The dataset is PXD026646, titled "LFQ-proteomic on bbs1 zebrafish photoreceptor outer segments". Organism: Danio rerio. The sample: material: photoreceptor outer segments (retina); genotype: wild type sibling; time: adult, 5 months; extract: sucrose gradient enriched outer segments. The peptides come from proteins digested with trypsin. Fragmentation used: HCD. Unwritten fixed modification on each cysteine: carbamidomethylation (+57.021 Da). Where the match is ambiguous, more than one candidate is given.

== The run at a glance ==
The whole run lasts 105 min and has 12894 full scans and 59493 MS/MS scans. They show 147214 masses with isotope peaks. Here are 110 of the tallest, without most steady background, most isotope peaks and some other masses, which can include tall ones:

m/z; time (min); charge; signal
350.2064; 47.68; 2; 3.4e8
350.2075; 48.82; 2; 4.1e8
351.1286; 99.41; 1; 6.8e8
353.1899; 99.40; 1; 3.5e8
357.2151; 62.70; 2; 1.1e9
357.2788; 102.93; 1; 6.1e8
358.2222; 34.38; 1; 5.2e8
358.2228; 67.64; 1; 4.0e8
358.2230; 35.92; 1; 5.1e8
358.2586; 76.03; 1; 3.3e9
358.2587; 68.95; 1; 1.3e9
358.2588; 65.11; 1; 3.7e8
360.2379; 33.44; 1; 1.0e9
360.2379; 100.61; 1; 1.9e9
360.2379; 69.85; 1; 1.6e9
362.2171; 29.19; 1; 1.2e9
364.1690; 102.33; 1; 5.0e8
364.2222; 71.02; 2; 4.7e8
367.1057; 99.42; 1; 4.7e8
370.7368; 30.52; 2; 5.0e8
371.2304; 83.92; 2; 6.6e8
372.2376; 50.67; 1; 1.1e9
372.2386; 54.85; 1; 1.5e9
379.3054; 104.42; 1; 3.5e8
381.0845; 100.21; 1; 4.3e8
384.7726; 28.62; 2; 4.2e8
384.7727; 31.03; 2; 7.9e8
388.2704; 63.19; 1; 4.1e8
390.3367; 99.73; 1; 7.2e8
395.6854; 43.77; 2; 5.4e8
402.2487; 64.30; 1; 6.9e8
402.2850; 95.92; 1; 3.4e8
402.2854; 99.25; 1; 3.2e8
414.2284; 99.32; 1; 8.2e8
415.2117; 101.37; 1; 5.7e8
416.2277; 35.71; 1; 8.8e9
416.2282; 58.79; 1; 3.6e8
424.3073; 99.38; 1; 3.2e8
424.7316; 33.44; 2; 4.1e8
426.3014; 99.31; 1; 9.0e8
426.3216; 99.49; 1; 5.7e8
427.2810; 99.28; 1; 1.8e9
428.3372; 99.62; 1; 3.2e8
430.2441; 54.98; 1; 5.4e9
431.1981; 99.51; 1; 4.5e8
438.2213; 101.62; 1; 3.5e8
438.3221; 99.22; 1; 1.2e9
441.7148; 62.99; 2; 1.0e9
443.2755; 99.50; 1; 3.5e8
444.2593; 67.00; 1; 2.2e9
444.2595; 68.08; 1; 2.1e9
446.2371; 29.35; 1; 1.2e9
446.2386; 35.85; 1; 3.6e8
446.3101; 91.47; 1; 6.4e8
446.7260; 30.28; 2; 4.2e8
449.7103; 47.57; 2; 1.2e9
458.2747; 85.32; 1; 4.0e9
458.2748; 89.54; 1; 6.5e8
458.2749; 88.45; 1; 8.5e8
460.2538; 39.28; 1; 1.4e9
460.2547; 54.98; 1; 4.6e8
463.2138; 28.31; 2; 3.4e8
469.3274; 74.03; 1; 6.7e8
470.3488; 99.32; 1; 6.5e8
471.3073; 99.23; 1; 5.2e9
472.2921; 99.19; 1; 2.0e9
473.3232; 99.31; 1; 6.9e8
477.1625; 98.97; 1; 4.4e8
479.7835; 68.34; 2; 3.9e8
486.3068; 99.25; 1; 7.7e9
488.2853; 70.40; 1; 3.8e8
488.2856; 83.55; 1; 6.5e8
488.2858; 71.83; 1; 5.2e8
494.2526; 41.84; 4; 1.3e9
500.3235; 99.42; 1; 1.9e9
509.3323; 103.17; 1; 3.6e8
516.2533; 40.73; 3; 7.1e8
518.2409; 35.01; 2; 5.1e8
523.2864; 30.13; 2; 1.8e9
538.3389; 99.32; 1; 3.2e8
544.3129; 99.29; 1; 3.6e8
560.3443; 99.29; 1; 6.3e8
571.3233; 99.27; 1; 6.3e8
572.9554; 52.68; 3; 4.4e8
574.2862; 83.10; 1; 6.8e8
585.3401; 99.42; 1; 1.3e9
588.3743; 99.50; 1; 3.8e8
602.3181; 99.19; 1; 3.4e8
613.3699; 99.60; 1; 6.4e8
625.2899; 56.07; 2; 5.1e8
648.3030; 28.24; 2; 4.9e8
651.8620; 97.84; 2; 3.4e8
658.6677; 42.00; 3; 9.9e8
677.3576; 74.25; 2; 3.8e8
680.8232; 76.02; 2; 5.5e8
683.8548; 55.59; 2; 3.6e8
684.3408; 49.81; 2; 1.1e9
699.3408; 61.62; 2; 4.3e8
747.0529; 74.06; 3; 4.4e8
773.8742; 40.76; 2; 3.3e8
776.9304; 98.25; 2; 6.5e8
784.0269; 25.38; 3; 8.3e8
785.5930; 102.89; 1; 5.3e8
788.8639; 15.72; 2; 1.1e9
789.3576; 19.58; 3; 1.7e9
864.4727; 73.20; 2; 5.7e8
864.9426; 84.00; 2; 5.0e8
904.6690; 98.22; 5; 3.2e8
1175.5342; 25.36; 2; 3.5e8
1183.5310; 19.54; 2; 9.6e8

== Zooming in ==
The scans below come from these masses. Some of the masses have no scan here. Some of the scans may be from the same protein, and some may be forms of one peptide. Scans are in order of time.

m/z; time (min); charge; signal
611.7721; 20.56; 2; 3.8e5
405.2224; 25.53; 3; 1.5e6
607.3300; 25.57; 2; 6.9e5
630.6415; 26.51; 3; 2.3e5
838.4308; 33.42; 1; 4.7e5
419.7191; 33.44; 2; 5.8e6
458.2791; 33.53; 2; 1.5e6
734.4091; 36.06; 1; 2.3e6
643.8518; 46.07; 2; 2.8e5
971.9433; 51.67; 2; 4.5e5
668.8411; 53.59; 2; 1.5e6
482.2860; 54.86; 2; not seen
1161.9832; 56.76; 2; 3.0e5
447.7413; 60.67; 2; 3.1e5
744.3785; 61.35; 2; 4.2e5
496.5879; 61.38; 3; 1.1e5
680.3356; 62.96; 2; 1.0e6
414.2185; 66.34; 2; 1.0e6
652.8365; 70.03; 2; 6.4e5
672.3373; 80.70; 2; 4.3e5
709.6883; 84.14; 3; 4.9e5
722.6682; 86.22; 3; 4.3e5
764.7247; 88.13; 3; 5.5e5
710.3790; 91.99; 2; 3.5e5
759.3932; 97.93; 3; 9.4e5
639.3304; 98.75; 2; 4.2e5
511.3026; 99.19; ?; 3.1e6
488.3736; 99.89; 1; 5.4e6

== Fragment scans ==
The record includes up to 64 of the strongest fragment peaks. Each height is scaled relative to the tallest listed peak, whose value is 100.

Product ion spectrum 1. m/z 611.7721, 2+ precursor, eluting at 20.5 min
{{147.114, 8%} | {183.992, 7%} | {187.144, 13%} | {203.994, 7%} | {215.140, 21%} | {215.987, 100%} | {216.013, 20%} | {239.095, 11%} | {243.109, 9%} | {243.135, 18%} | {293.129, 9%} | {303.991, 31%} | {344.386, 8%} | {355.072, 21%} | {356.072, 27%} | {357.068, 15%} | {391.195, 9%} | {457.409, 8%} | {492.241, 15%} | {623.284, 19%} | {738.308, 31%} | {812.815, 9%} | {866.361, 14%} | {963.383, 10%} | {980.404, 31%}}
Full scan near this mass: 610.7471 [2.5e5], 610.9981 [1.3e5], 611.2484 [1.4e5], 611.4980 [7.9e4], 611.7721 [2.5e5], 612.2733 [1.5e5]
Best match: LENQDMTSER (confident, 99%)
Protein: Myc box-dependent-interacting protein 1 (bin1a, A0A8M3AVR2)
Marked peaks:
m/z 980.404: y8
m/z 738.308: y6
m/z 215.140: a2
m/z 623.284: y5
m/z 243.135: b2
m/z 492.241: y4
m/z 866.361: y7
m/z 963.383: y8-NH3
m/z 391.195: y3

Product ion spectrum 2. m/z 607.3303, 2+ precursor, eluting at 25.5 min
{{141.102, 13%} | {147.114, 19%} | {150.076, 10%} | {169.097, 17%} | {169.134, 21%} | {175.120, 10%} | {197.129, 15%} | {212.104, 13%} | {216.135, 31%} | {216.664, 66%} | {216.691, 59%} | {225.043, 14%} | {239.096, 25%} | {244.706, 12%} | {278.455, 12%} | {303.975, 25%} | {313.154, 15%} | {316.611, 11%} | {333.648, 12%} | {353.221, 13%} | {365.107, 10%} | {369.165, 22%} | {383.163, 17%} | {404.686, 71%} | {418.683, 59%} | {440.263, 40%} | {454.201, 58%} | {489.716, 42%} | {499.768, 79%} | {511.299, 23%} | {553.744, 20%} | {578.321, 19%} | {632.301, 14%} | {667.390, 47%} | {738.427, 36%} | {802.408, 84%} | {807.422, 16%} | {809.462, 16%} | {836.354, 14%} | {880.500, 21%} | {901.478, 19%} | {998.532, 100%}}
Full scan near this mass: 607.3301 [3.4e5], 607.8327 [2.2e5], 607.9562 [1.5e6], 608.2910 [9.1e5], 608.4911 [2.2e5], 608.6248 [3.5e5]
Best match: SKPVGIDAEAAR (probable, 90%)
Protein: FXYD domain containing ion transport regulator 6 like isoform X1 (fxyd6l, A0AC58HH25)
Marked peaks:
m/z 998.532: y10
m/z 802.408: y8
m/z 499.768: y10 2+
m/z 216.135: b2
m/z 901.478: y9
m/z 632.301: y6
m/z 175.120: y1

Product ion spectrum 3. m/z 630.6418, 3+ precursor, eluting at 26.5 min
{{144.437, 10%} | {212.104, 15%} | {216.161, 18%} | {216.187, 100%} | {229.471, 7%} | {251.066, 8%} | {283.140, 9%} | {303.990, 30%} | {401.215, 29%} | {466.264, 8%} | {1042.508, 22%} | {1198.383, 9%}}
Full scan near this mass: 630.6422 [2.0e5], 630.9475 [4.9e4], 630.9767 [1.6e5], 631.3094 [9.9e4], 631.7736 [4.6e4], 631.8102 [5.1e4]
Best match: PNAGAAQHTPASVTADPER (possible, 60%); alternatively something unlisted (possible, 40%)
Protein: Methionine--tRNA ligase, cytoplasmic (mars1, A0AB32TPL0), if the peptide is right
Marked peaks:
m/z 401.215: y3
m/z 1042.508: y10
m/z 212.104: b2
m/z 283.140: b3

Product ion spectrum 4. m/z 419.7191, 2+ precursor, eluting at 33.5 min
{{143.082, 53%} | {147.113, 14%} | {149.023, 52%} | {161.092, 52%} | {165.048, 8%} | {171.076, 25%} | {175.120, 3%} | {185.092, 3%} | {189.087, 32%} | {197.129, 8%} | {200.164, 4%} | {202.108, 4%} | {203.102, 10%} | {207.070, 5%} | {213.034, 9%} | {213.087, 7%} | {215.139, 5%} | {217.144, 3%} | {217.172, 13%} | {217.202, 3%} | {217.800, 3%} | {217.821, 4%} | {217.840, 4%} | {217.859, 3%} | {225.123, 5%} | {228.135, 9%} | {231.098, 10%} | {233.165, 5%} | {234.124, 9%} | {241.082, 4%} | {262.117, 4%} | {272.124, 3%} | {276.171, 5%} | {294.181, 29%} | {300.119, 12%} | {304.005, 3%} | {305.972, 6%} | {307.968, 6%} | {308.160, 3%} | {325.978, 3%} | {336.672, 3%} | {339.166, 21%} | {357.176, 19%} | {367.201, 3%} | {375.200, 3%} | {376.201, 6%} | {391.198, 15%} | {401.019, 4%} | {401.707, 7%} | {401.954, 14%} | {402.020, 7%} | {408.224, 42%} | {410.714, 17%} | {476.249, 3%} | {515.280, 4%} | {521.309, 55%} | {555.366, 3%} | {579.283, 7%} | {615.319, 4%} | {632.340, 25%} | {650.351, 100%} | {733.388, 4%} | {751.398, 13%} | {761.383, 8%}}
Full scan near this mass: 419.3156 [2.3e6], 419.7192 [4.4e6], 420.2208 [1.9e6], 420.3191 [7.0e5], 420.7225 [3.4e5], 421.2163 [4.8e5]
Best match: STEINFK (confident, 99%)
Protein: Fatty acid-binding protein 3, muscle and heart (fabp3, Q8UVG7)
Marked peaks:
m/z 650.351: y5
m/z 521.309: y4
m/z 161.092: a2
m/z 408.224: y3
m/z 189.087: b2
m/z 294.181: y2
m/z 632.340: y5-H2O
m/z 171.076: b2-H2O
m/z 339.166: int. EIN-H2O
m/z 357.176: int. EIN
m/z 410.714: precursor-H2O 2+
m/z 391.198: y3-NH3
m/z 147.113: y1
m/z 751.398: y6
m/z 300.119: b3-H2O
m/z 231.098: int. TE
m/z 203.102: int. TE-CO
m/z 234.124: int. NF-CO
m/z 228.135: int. IN
m/z 213.087: int. TE-H2O
m/z 376.201: y6 2+
m/z 276.171: y2-H2O
m/z 262.117: int. NF
m/z 733.388: y6-H2O
m/z 367.201: y6-H2O 2+
m/z 375.200: int. INF

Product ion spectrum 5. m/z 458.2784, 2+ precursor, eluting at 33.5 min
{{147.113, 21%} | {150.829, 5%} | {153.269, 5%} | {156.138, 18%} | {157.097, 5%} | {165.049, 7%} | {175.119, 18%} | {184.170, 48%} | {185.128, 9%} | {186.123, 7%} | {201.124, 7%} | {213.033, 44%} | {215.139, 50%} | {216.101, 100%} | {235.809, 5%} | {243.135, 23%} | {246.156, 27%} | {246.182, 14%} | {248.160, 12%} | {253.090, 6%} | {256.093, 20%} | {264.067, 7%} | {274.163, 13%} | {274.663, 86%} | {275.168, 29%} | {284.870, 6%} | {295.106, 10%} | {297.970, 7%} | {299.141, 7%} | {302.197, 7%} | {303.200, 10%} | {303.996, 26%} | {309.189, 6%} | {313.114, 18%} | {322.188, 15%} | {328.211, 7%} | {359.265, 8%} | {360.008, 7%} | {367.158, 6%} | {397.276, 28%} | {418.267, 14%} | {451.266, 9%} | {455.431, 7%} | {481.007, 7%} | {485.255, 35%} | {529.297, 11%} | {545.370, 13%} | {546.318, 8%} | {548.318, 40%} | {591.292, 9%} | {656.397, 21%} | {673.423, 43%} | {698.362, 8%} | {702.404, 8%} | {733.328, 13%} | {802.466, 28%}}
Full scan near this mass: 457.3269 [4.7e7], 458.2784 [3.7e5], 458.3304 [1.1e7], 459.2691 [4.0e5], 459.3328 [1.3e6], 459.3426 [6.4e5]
Best match: LEQSVIVK (probable, 90%)
Protein: peptidylprolyl isomerase (fkbp4, F8W2D1)
Marked peaks:
m/z 215.139: a2
m/z 673.423: y6
m/z 802.466: y7
m/z 243.135: b2
m/z 656.397: y6-NH3
m/z 147.113: y1
m/z 246.182: y2
m/z 545.370: y5
m/z 359.265: y3
m/z 328.211: y6-H2O 2+

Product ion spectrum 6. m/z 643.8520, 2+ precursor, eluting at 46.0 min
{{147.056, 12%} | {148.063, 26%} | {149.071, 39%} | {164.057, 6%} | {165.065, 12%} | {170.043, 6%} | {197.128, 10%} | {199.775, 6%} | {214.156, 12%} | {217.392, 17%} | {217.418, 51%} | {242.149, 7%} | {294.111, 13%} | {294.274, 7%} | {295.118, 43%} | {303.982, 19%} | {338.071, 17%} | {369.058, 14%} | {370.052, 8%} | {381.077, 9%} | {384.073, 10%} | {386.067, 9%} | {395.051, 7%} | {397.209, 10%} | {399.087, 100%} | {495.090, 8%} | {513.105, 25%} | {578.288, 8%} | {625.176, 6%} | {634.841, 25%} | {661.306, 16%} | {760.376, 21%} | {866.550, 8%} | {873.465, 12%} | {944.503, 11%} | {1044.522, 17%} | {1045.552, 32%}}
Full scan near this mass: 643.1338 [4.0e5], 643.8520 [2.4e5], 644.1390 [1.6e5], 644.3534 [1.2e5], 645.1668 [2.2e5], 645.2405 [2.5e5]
Best match: QLTALVAEQGEK (probable, 90%)
Protein: Methionine--tRNA ligase, cytoplasmic (mars1, A0AB32TPL0)
Marked peaks:
m/z 1045.552: y10
m/z 634.841: precursor-H2O 2+
m/z 760.376: y7
m/z 661.306: y6
m/z 873.465: y8
m/z 214.156: a2
m/z 944.503: y9
m/z 397.209: b4-NH3
m/z 242.149: b2

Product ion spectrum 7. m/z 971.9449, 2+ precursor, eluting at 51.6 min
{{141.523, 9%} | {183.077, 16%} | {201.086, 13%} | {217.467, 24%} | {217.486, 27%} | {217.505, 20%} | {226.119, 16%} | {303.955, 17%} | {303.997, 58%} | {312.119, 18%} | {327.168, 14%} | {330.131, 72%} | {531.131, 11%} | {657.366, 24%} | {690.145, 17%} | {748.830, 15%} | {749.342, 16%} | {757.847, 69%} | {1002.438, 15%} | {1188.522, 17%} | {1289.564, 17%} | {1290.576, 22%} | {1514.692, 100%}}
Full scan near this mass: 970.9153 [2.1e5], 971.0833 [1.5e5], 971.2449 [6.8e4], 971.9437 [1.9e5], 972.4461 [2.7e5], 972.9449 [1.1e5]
Best match: EAEVPQTWDDDGTQPVR (probable, 90%)
Protein: Myc box-dependent-interacting protein 1 (bin1a, A0A8M3AVR2)
Marked peaks:
m/z 1514.692: y13
m/z 330.131: b3
m/z 757.847: y13 2+
m/z 657.366: y6
m/z 1290.576: y11 13C
m/z 312.119: b3-H2O
m/z 1188.522: y10
m/z 1289.564: y11
m/z 749.342: y13-NH3 2+
m/z 226.119: int. PQ
m/z 183.077: b2-H2O
m/z 1002.438: y9
m/z 748.830: y13-H2O 2+
m/z 327.168: int. PQT
m/z 201.086: b2

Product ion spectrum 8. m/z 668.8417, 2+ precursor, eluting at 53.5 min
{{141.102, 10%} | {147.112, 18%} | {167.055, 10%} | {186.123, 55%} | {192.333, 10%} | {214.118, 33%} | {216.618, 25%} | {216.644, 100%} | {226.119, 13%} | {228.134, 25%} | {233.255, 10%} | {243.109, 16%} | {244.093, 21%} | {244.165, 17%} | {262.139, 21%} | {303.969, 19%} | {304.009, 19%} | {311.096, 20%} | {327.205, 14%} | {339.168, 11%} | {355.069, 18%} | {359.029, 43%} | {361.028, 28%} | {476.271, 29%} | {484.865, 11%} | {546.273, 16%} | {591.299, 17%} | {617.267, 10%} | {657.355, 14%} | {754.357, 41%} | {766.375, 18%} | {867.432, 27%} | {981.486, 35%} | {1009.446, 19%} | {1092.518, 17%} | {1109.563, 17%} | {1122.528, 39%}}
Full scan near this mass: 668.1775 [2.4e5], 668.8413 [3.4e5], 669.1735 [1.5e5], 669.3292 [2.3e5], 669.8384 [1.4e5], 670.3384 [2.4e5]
Best match: INQNLYDTLDK (confident, 99%)
Protein: Myc box-dependent-interacting protein 1 (bin1a, A0A8M3AVR2)
Marked peaks:
m/z 754.357: y6
m/z 981.486: y8
m/z 476.271: y4
m/z 867.432: y7
m/z 228.134: b2
m/z 262.139: y2
m/z 147.112: y1
m/z 591.299: y5
m/z 1109.563: y9
m/z 1092.518: y9-NH3
m/z 546.273: y9-H2O 2+
m/z 339.168: b3-NH3

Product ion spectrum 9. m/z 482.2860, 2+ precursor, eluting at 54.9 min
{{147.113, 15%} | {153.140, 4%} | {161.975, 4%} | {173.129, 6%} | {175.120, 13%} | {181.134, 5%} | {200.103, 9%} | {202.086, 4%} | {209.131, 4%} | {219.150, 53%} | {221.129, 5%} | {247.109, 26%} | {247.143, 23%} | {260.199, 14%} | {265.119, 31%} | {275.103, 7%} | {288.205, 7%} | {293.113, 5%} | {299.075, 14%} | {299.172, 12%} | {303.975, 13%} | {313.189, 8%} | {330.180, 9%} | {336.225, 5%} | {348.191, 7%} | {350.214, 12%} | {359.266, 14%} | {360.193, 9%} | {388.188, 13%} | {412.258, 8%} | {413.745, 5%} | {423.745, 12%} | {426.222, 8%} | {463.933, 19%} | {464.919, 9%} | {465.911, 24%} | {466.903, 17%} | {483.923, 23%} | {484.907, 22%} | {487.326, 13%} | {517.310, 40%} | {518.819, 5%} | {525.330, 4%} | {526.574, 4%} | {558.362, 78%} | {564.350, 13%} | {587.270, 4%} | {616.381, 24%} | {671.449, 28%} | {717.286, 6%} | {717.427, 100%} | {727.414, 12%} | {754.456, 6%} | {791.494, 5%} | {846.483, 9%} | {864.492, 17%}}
Best match: VFTVTQIR (confident, 99%)
Protein: Synaptic vesicle glycoprotein 2B (sv2bb, X1WCQ3)
Marked peaks:
m/z 717.427: y6
m/z 219.150: a2
m/z 517.310: y4
m/z 616.381: y5
m/z 247.143: b2
m/z 864.492: y7
m/z 175.120: y1
m/z 423.745: y7-H2O 2+
m/z 350.214: y6-H2O 2+
m/z 846.483: y7-H2O
m/z 330.180: b3-H2O
m/z 288.205: y2
m/z 348.191: b3

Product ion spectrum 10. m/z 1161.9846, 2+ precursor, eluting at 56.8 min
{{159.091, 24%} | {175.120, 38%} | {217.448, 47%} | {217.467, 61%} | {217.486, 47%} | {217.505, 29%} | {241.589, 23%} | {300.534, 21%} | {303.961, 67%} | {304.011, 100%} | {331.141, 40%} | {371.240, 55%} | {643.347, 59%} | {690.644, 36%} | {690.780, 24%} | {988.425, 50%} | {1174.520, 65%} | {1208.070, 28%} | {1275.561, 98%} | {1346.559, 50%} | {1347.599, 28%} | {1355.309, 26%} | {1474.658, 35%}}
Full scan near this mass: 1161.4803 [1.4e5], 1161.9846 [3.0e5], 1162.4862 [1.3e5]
Best match: SGWEDDGTQATWDDDGSQPVR picked at isotope +1 (probable, 90%)
Protein: Myc box-dependent-interacting protein 1 (bin1a, A0A8M3AVR2)
Marked peaks:
m/z 1275.561: y11
m/z 1174.520: y10
m/z 643.347: y6
m/z 371.240: y3
m/z 988.425: y9
m/z 331.141: b3
m/z 175.120: y1
m/z 1474.658: y13
m/z 159.091: imm(W)

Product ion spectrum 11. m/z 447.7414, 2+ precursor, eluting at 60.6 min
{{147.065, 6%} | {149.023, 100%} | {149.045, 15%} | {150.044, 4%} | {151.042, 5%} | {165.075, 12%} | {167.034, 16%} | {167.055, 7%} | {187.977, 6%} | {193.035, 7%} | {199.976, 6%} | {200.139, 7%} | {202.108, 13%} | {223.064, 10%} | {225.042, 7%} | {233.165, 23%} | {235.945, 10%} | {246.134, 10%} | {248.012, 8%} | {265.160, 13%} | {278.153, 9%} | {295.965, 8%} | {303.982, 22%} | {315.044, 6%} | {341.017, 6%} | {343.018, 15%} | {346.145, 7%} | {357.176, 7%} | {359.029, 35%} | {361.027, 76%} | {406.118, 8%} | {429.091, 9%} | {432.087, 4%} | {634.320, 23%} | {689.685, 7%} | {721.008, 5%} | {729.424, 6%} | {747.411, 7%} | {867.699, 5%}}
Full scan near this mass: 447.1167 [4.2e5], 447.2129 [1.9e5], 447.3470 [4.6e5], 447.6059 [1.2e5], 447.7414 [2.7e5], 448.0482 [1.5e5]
Best match: FINIEMK (possible, 60%); alternatively something unlisted (possible, 40%)
Protein: Synaptic vesicle glycoprotein 2B (sv2bb, X1WCQ3), if the peptide is right
Marked peaks:
m/z 233.165: a2
m/z 634.320: y5
m/z 278.153: y2
m/z 747.411: y6

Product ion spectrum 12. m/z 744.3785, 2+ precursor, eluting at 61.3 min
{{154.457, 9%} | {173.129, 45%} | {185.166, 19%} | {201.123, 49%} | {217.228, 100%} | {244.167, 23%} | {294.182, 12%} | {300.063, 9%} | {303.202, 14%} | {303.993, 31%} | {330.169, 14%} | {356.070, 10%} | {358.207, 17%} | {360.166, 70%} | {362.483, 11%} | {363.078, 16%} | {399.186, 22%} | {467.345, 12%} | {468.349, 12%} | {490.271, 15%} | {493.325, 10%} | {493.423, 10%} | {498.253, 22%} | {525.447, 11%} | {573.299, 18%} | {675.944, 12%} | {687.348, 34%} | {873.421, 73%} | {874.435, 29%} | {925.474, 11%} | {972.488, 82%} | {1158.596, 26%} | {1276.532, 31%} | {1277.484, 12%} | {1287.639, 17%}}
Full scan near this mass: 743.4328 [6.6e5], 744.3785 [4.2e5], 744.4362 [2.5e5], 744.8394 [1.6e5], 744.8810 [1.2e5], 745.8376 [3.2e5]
Best match: SLESVVWNSQNPK (confident, 99%)
Protein: Ephrin-B1 (efnb1, Q90Z33)
Marked peaks:
m/z 972.488: y8
m/z 873.421: y7
m/z 201.123: b2
m/z 173.129: a2
m/z 687.348: y6
m/z 1158.596: y10
m/z 244.167: y2
m/z 498.253: b5-H2O
m/z 399.186: b4-H2O
m/z 573.299: y5
m/z 1287.639: y11
m/z 358.207: y3
m/z 330.169: b3

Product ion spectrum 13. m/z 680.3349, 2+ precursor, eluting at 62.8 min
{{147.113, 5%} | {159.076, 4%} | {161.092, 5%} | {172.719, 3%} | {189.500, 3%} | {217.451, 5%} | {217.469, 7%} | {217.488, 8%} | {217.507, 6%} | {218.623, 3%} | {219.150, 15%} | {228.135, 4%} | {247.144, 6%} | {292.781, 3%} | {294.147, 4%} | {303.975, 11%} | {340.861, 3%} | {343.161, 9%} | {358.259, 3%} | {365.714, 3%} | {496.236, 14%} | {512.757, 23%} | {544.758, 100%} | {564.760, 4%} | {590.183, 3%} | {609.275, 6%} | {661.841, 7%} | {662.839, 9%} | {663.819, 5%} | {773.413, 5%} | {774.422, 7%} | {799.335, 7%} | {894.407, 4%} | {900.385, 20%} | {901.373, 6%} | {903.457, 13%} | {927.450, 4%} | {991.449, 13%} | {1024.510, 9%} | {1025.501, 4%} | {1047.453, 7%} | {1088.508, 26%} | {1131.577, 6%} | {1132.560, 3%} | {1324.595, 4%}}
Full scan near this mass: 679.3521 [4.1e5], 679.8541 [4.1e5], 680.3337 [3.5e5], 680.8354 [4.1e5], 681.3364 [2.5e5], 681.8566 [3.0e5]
Best match: SAIPPAVDEWM(ox)K (confident, 99%)
Protein: MICOS complex subunit MIC13 (micos13, Q1LUK1)
Marked peaks:
m/z 544.758: y9 2+
m/z 1088.508: y9
m/z 512.757: y9-CH4SO 2+
m/z 496.236: y8 2+
m/z 991.449: y8
m/z 1024.510: y9-CH4SO
m/z 609.275: y4
m/z 147.113: y1
m/z 894.407: y7
m/z 159.076: b2
m/z 294.147: y2

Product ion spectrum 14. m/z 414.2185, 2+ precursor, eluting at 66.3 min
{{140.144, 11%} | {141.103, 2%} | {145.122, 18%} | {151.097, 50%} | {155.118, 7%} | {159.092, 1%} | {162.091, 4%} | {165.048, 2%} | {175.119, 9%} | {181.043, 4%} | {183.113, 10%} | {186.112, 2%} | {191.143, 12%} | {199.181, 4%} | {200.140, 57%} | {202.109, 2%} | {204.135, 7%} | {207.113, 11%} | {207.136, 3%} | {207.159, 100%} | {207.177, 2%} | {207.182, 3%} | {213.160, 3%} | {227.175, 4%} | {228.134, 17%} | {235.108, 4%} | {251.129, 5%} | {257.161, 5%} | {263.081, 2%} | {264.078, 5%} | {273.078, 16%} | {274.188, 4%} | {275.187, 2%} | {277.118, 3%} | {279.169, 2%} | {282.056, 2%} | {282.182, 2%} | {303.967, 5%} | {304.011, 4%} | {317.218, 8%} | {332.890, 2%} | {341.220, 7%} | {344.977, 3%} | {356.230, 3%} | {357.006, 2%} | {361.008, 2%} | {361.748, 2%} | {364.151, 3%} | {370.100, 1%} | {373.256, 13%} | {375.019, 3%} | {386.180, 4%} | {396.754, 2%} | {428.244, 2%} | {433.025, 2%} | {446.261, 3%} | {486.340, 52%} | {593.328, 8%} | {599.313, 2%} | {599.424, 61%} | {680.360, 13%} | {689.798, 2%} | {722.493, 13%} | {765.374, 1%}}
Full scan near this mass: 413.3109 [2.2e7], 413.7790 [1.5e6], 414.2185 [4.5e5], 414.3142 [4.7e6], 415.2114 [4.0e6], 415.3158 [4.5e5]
Best match: FSFELGK (probable, 90%)
Protein: peptidylprolyl isomerase (fkbp4, F8W2D1)
Marked peaks:
m/z 680.360: y6
m/z 207.113: a2
m/z 593.328: y5
m/z 317.218: y3
m/z 204.135: y2
m/z 235.108: b2
m/z 446.261: y4

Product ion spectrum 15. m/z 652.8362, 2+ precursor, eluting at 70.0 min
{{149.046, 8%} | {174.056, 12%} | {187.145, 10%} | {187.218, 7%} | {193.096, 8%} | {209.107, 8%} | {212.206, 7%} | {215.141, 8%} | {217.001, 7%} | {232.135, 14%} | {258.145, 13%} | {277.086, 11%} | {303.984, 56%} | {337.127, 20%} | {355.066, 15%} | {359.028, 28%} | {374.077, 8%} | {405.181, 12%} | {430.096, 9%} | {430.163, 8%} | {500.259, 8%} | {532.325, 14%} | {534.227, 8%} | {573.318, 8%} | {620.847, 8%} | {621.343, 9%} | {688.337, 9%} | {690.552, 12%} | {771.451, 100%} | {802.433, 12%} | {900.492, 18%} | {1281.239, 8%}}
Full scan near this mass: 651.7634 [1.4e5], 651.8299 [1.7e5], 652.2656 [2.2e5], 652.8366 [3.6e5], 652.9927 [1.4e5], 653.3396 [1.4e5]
Best match: SGLM(ox)EPAAPLFR (likely, 80%); alternatively something unlisted (unlikely, 20%)
Protein: Persulfide dioxygenase ETHE1, mitochondrial (ethe1, Q6NWI8), if the peptide is right
Marked peaks:
m/z 771.451: y7
m/z 900.492: y8
m/z 532.325: y4
m/z 258.145: b3
m/z 405.181: b4
m/z 534.227: b5

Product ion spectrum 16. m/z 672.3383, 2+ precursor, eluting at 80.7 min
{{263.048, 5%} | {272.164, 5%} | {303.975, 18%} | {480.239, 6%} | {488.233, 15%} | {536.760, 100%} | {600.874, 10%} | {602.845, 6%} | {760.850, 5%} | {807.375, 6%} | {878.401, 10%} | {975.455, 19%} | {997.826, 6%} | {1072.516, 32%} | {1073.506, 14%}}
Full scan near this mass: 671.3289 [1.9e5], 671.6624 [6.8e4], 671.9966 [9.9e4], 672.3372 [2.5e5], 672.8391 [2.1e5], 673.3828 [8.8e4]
Compared with scan 13, the neutral mass is about 15.99 Da lighter. Moved by the same mass, divided by the ion's charge: that scan's y7 to 878.401, y8 to 975.455, y8 2+ to 488.233, y9 to 1072.516, y9 2+ to 536.760.
Best match: SAIPPAVDEWMK (probable, 90%)
Protein: MICOS complex subunit MIC13 (micos13, Q1LUK1)
Marked peaks:
m/z 536.760: y9 2+
m/z 1072.516: y9
m/z 975.455: y8
m/z 488.233: y8 2+
m/z 878.401: y7
m/z 807.375: y6
m/z 272.164: b3

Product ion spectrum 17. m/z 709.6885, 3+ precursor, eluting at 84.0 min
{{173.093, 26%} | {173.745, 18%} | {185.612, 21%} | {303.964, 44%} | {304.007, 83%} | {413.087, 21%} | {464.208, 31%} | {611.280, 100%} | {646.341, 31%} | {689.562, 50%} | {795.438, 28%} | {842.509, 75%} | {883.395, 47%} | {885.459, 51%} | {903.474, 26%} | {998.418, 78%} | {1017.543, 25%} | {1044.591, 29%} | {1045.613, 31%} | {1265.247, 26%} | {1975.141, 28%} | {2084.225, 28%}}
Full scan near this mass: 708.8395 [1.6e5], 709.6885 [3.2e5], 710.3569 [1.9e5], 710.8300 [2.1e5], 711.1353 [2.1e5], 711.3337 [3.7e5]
Best match: VFVHYVGTLLDGSQFDSSR (probable, 90%)
Protein: peptidylprolyl isomerase (fkbp4, F8W2D1)
Marked peaks:
m/z 611.280: y5
m/z 998.418: y9
m/z 885.459: b8-H2O
m/z 883.395: y8
m/z 464.208: y4
m/z 646.341: b5
m/z 903.474: b8

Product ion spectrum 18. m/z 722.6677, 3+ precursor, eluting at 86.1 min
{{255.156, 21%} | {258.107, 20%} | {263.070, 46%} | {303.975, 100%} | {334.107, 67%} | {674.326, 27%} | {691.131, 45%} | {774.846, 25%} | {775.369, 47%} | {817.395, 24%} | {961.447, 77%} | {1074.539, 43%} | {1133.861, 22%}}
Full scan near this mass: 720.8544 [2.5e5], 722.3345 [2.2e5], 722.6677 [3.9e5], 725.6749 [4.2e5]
Best match: M(ox)DAVVEDSDLLWTDFHQK picked at isotope +1 (probable, 90%)
Protein: Myc box-dependent-interacting protein 1 (bin1a, A0A8M3AVR2)
Marked peaks:
m/z 961.447: y7
m/z 334.107: b3
m/z 775.369: y6
m/z 263.070: b2
m/z 1074.539: y8
m/z 674.326: y5

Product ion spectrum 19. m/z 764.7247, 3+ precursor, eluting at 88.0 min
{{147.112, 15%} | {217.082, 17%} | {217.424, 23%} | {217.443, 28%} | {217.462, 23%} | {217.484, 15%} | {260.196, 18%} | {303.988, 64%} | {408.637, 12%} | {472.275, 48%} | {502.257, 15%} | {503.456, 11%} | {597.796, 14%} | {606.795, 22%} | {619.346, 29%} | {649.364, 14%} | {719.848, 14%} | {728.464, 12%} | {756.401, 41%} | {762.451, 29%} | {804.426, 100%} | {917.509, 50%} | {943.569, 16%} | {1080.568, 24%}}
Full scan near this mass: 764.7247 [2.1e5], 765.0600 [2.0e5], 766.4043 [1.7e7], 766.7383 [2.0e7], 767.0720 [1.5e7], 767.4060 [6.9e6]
Best match: LVDHALISM(ox)DTYLGQFPDIK (probable, 90%)
Protein: Myc box-dependent-interacting protein 1 (bin1a, A0A8M3AVR2)
Marked peaks:
m/z 804.426: y7
m/z 917.509: y8
m/z 472.275: y4
m/z 619.346: y5
m/z 762.451: b7
m/z 1080.568: y9
m/z 606.795: b11 2+
m/z 260.196: y2
m/z 217.082: int. DT
m/z 147.112: y1
m/z 597.796: b11-H2O 2+
m/z 649.364: b6

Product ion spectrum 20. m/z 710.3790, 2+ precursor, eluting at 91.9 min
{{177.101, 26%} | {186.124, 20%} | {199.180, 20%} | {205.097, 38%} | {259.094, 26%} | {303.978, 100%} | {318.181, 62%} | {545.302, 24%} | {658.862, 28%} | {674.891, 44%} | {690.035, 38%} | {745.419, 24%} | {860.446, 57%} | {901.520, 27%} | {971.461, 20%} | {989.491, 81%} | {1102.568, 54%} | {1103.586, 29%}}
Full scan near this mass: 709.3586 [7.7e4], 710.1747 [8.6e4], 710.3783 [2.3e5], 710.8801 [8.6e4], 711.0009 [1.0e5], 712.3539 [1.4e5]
Best match: GFLLEDTVEQLR (confident, 99%)
Protein: Methionine--tRNA ligase, cytoplasmic (mars1, A0AB32TPL0)
Marked peaks:
m/z 989.491: y8
m/z 318.181: b3
m/z 860.446: y7
m/z 1102.568: y9
m/z 205.097: b2
m/z 177.101: a2
m/z 745.419: y6
m/z 545.302: y4

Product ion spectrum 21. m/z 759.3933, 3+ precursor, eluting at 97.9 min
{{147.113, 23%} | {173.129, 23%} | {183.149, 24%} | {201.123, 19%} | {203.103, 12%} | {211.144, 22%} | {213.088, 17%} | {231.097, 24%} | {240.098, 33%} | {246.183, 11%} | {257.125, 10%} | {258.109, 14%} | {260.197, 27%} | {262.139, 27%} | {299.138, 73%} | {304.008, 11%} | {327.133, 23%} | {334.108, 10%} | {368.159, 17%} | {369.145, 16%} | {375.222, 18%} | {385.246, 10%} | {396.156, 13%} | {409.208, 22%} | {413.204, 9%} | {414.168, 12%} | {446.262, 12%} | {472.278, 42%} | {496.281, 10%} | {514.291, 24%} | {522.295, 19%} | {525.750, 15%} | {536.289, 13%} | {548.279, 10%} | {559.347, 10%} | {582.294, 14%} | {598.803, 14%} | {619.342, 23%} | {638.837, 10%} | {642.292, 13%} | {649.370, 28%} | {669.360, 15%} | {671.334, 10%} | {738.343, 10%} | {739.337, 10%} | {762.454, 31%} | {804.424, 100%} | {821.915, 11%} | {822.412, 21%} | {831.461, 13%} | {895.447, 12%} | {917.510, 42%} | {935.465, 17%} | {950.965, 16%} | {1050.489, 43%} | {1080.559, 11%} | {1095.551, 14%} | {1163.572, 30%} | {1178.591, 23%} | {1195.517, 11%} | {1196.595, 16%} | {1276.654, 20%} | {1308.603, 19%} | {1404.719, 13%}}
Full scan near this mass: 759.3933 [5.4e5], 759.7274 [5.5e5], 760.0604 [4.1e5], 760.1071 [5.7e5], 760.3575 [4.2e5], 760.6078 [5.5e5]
Relative to scan 19, the neutral mass is about 15.99 Da lighter. The peaks in common include scan 19's b7, y1, y2, y4, y5, y7, y8 and y9. Moved by the same mass, divided by the ion's charge: that scan's b11 2+ to 598.803.
Best match: LVDHALISMDTYLGQFPDIK (confident, 99%)
Protein: Myc box-dependent-interacting protein 1 (bin1a, A0A8M3AVR2)
Marked peaks:
m/z 804.424: y7
m/z 472.278: y4
m/z 917.510: y8
m/z 762.454: b7
m/z 649.370: b6
m/z 260.197: y2
m/z 147.113: y1
m/z 619.342: y5
m/z 1178.591: b11-H2O
m/z 375.222: y3
m/z 1196.595: b11
m/z 598.803: b11 2+
m/z 1095.551: b10
m/z 536.289: b5
m/z 831.461: b8-H2O
m/z 1080.559: y9
m/z 671.334: b12-H2O 2+
m/z 385.246: int. ALIS
m/z 548.279: b10 2+
m/z 334.108: int. SMD

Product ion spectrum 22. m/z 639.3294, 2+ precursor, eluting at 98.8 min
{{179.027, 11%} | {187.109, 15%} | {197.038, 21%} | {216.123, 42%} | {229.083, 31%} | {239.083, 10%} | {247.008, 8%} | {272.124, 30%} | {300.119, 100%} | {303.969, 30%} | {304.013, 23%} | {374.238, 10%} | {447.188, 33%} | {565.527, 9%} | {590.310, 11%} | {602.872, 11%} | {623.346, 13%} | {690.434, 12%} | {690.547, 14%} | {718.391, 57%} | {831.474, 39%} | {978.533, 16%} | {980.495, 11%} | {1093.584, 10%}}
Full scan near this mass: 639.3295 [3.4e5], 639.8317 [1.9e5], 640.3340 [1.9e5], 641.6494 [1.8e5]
Best match: (ac)-ADAFIGTWNLK (confident, 99%)
Protein: Fatty acid-binding protein 3, muscle and heart (fabp3, Q8UVG7)
Marked peaks:
m/z 300.119: b3
m/z 718.391: y6
m/z 831.474: y7
m/z 447.188: b4
m/z 229.083: b2
m/z 272.124: a3
m/z 978.533: y8
m/z 374.238: y3

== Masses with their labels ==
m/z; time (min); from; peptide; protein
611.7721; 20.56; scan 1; LENQDMTSER; bin1a
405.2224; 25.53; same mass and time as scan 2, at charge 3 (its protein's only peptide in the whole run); SKPVGIDAEAAR; fxyd6l (rests on one peptide)
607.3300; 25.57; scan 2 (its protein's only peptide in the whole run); SKPVGIDAEAAR; fxyd6l (rests on one peptide)
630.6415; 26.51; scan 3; PNAGAAQHTPASVTADPER (uncertain); mars1, if the peptide is right
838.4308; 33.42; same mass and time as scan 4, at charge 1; STEINFK; fabp3
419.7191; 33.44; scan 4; STEINFK; fabp3
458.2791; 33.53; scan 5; LEQSVIVK; fkbp4
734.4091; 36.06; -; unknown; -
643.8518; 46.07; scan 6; QLTALVAEQGEK; mars1
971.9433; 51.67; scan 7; EAEVPQTWDDDGTQPVR; bin1a
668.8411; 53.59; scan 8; INQNLYDTLDK; bin1a
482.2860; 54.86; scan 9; VFTVTQIR; sv2bb
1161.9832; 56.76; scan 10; SGWEDDGTQATWDDDGSQPVR picked at isotope +1; bin1a
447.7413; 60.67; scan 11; FINIEMK (uncertain); sv2bb, if the peptide is right
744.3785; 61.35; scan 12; SLESVVWNSQNPK; efnb1
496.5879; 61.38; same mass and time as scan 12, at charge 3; SLESVVWNSQNPK; efnb1
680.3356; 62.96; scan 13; SAIPPAVDEWM(ox)K; micos13
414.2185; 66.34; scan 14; FSFELGK; fkbp4
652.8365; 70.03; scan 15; SGLM(ox)EPAAPLFR (uncertain); ethe1, if the peptide is right
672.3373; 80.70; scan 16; SAIPPAVDEWMK; micos13
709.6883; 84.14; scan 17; VFVHYVGTLLDGSQFDSSR; fkbp4
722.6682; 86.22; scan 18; M(ox)DAVVEDSDLLWTDFHQK picked at isotope +1; bin1a
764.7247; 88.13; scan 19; LVDHALISM(ox)DTYLGQFPDIK; bin1a
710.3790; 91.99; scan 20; GFLLEDTVEQLR; mars1
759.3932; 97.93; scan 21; LVDHALISMDTYLGQFPDIK; bin1a
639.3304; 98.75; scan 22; (ac)-ADAFIGTWNLK; fabp3
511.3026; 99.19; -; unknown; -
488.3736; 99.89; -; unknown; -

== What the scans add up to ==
- Scans 1, 7, 8, 10, 18, 19 and 21: 6 peptides of Myc box-dependent-interacting protein 1 (bin1a, A0A8M3AVR2). These scans cover residues 101-138, 260-280 and 380-417 of its 567 residues.
- Scans 4 and 22: 2 peptides of Fatty acid-binding protein 3, muscle and heart (fabp3, Q8UVG7). These scans cover residues 2-12 and 60-66 of its 133 residues.
- Scans 5, 14 and 17: 3 peptides of peptidylprolyl isomerase (fkbp4, F8W2D1). These scans cover residues 48-66, 72-78 and 262-269 of its 450 residues.
- Scans 6 and 20: 2 peptides of Methionine--tRNA ligase, cytoplasmic (mars1, A0AB32TPL0). These scans cover residues 404-415 and 885-896 of its 942 residues. Scan 3 may belong here too.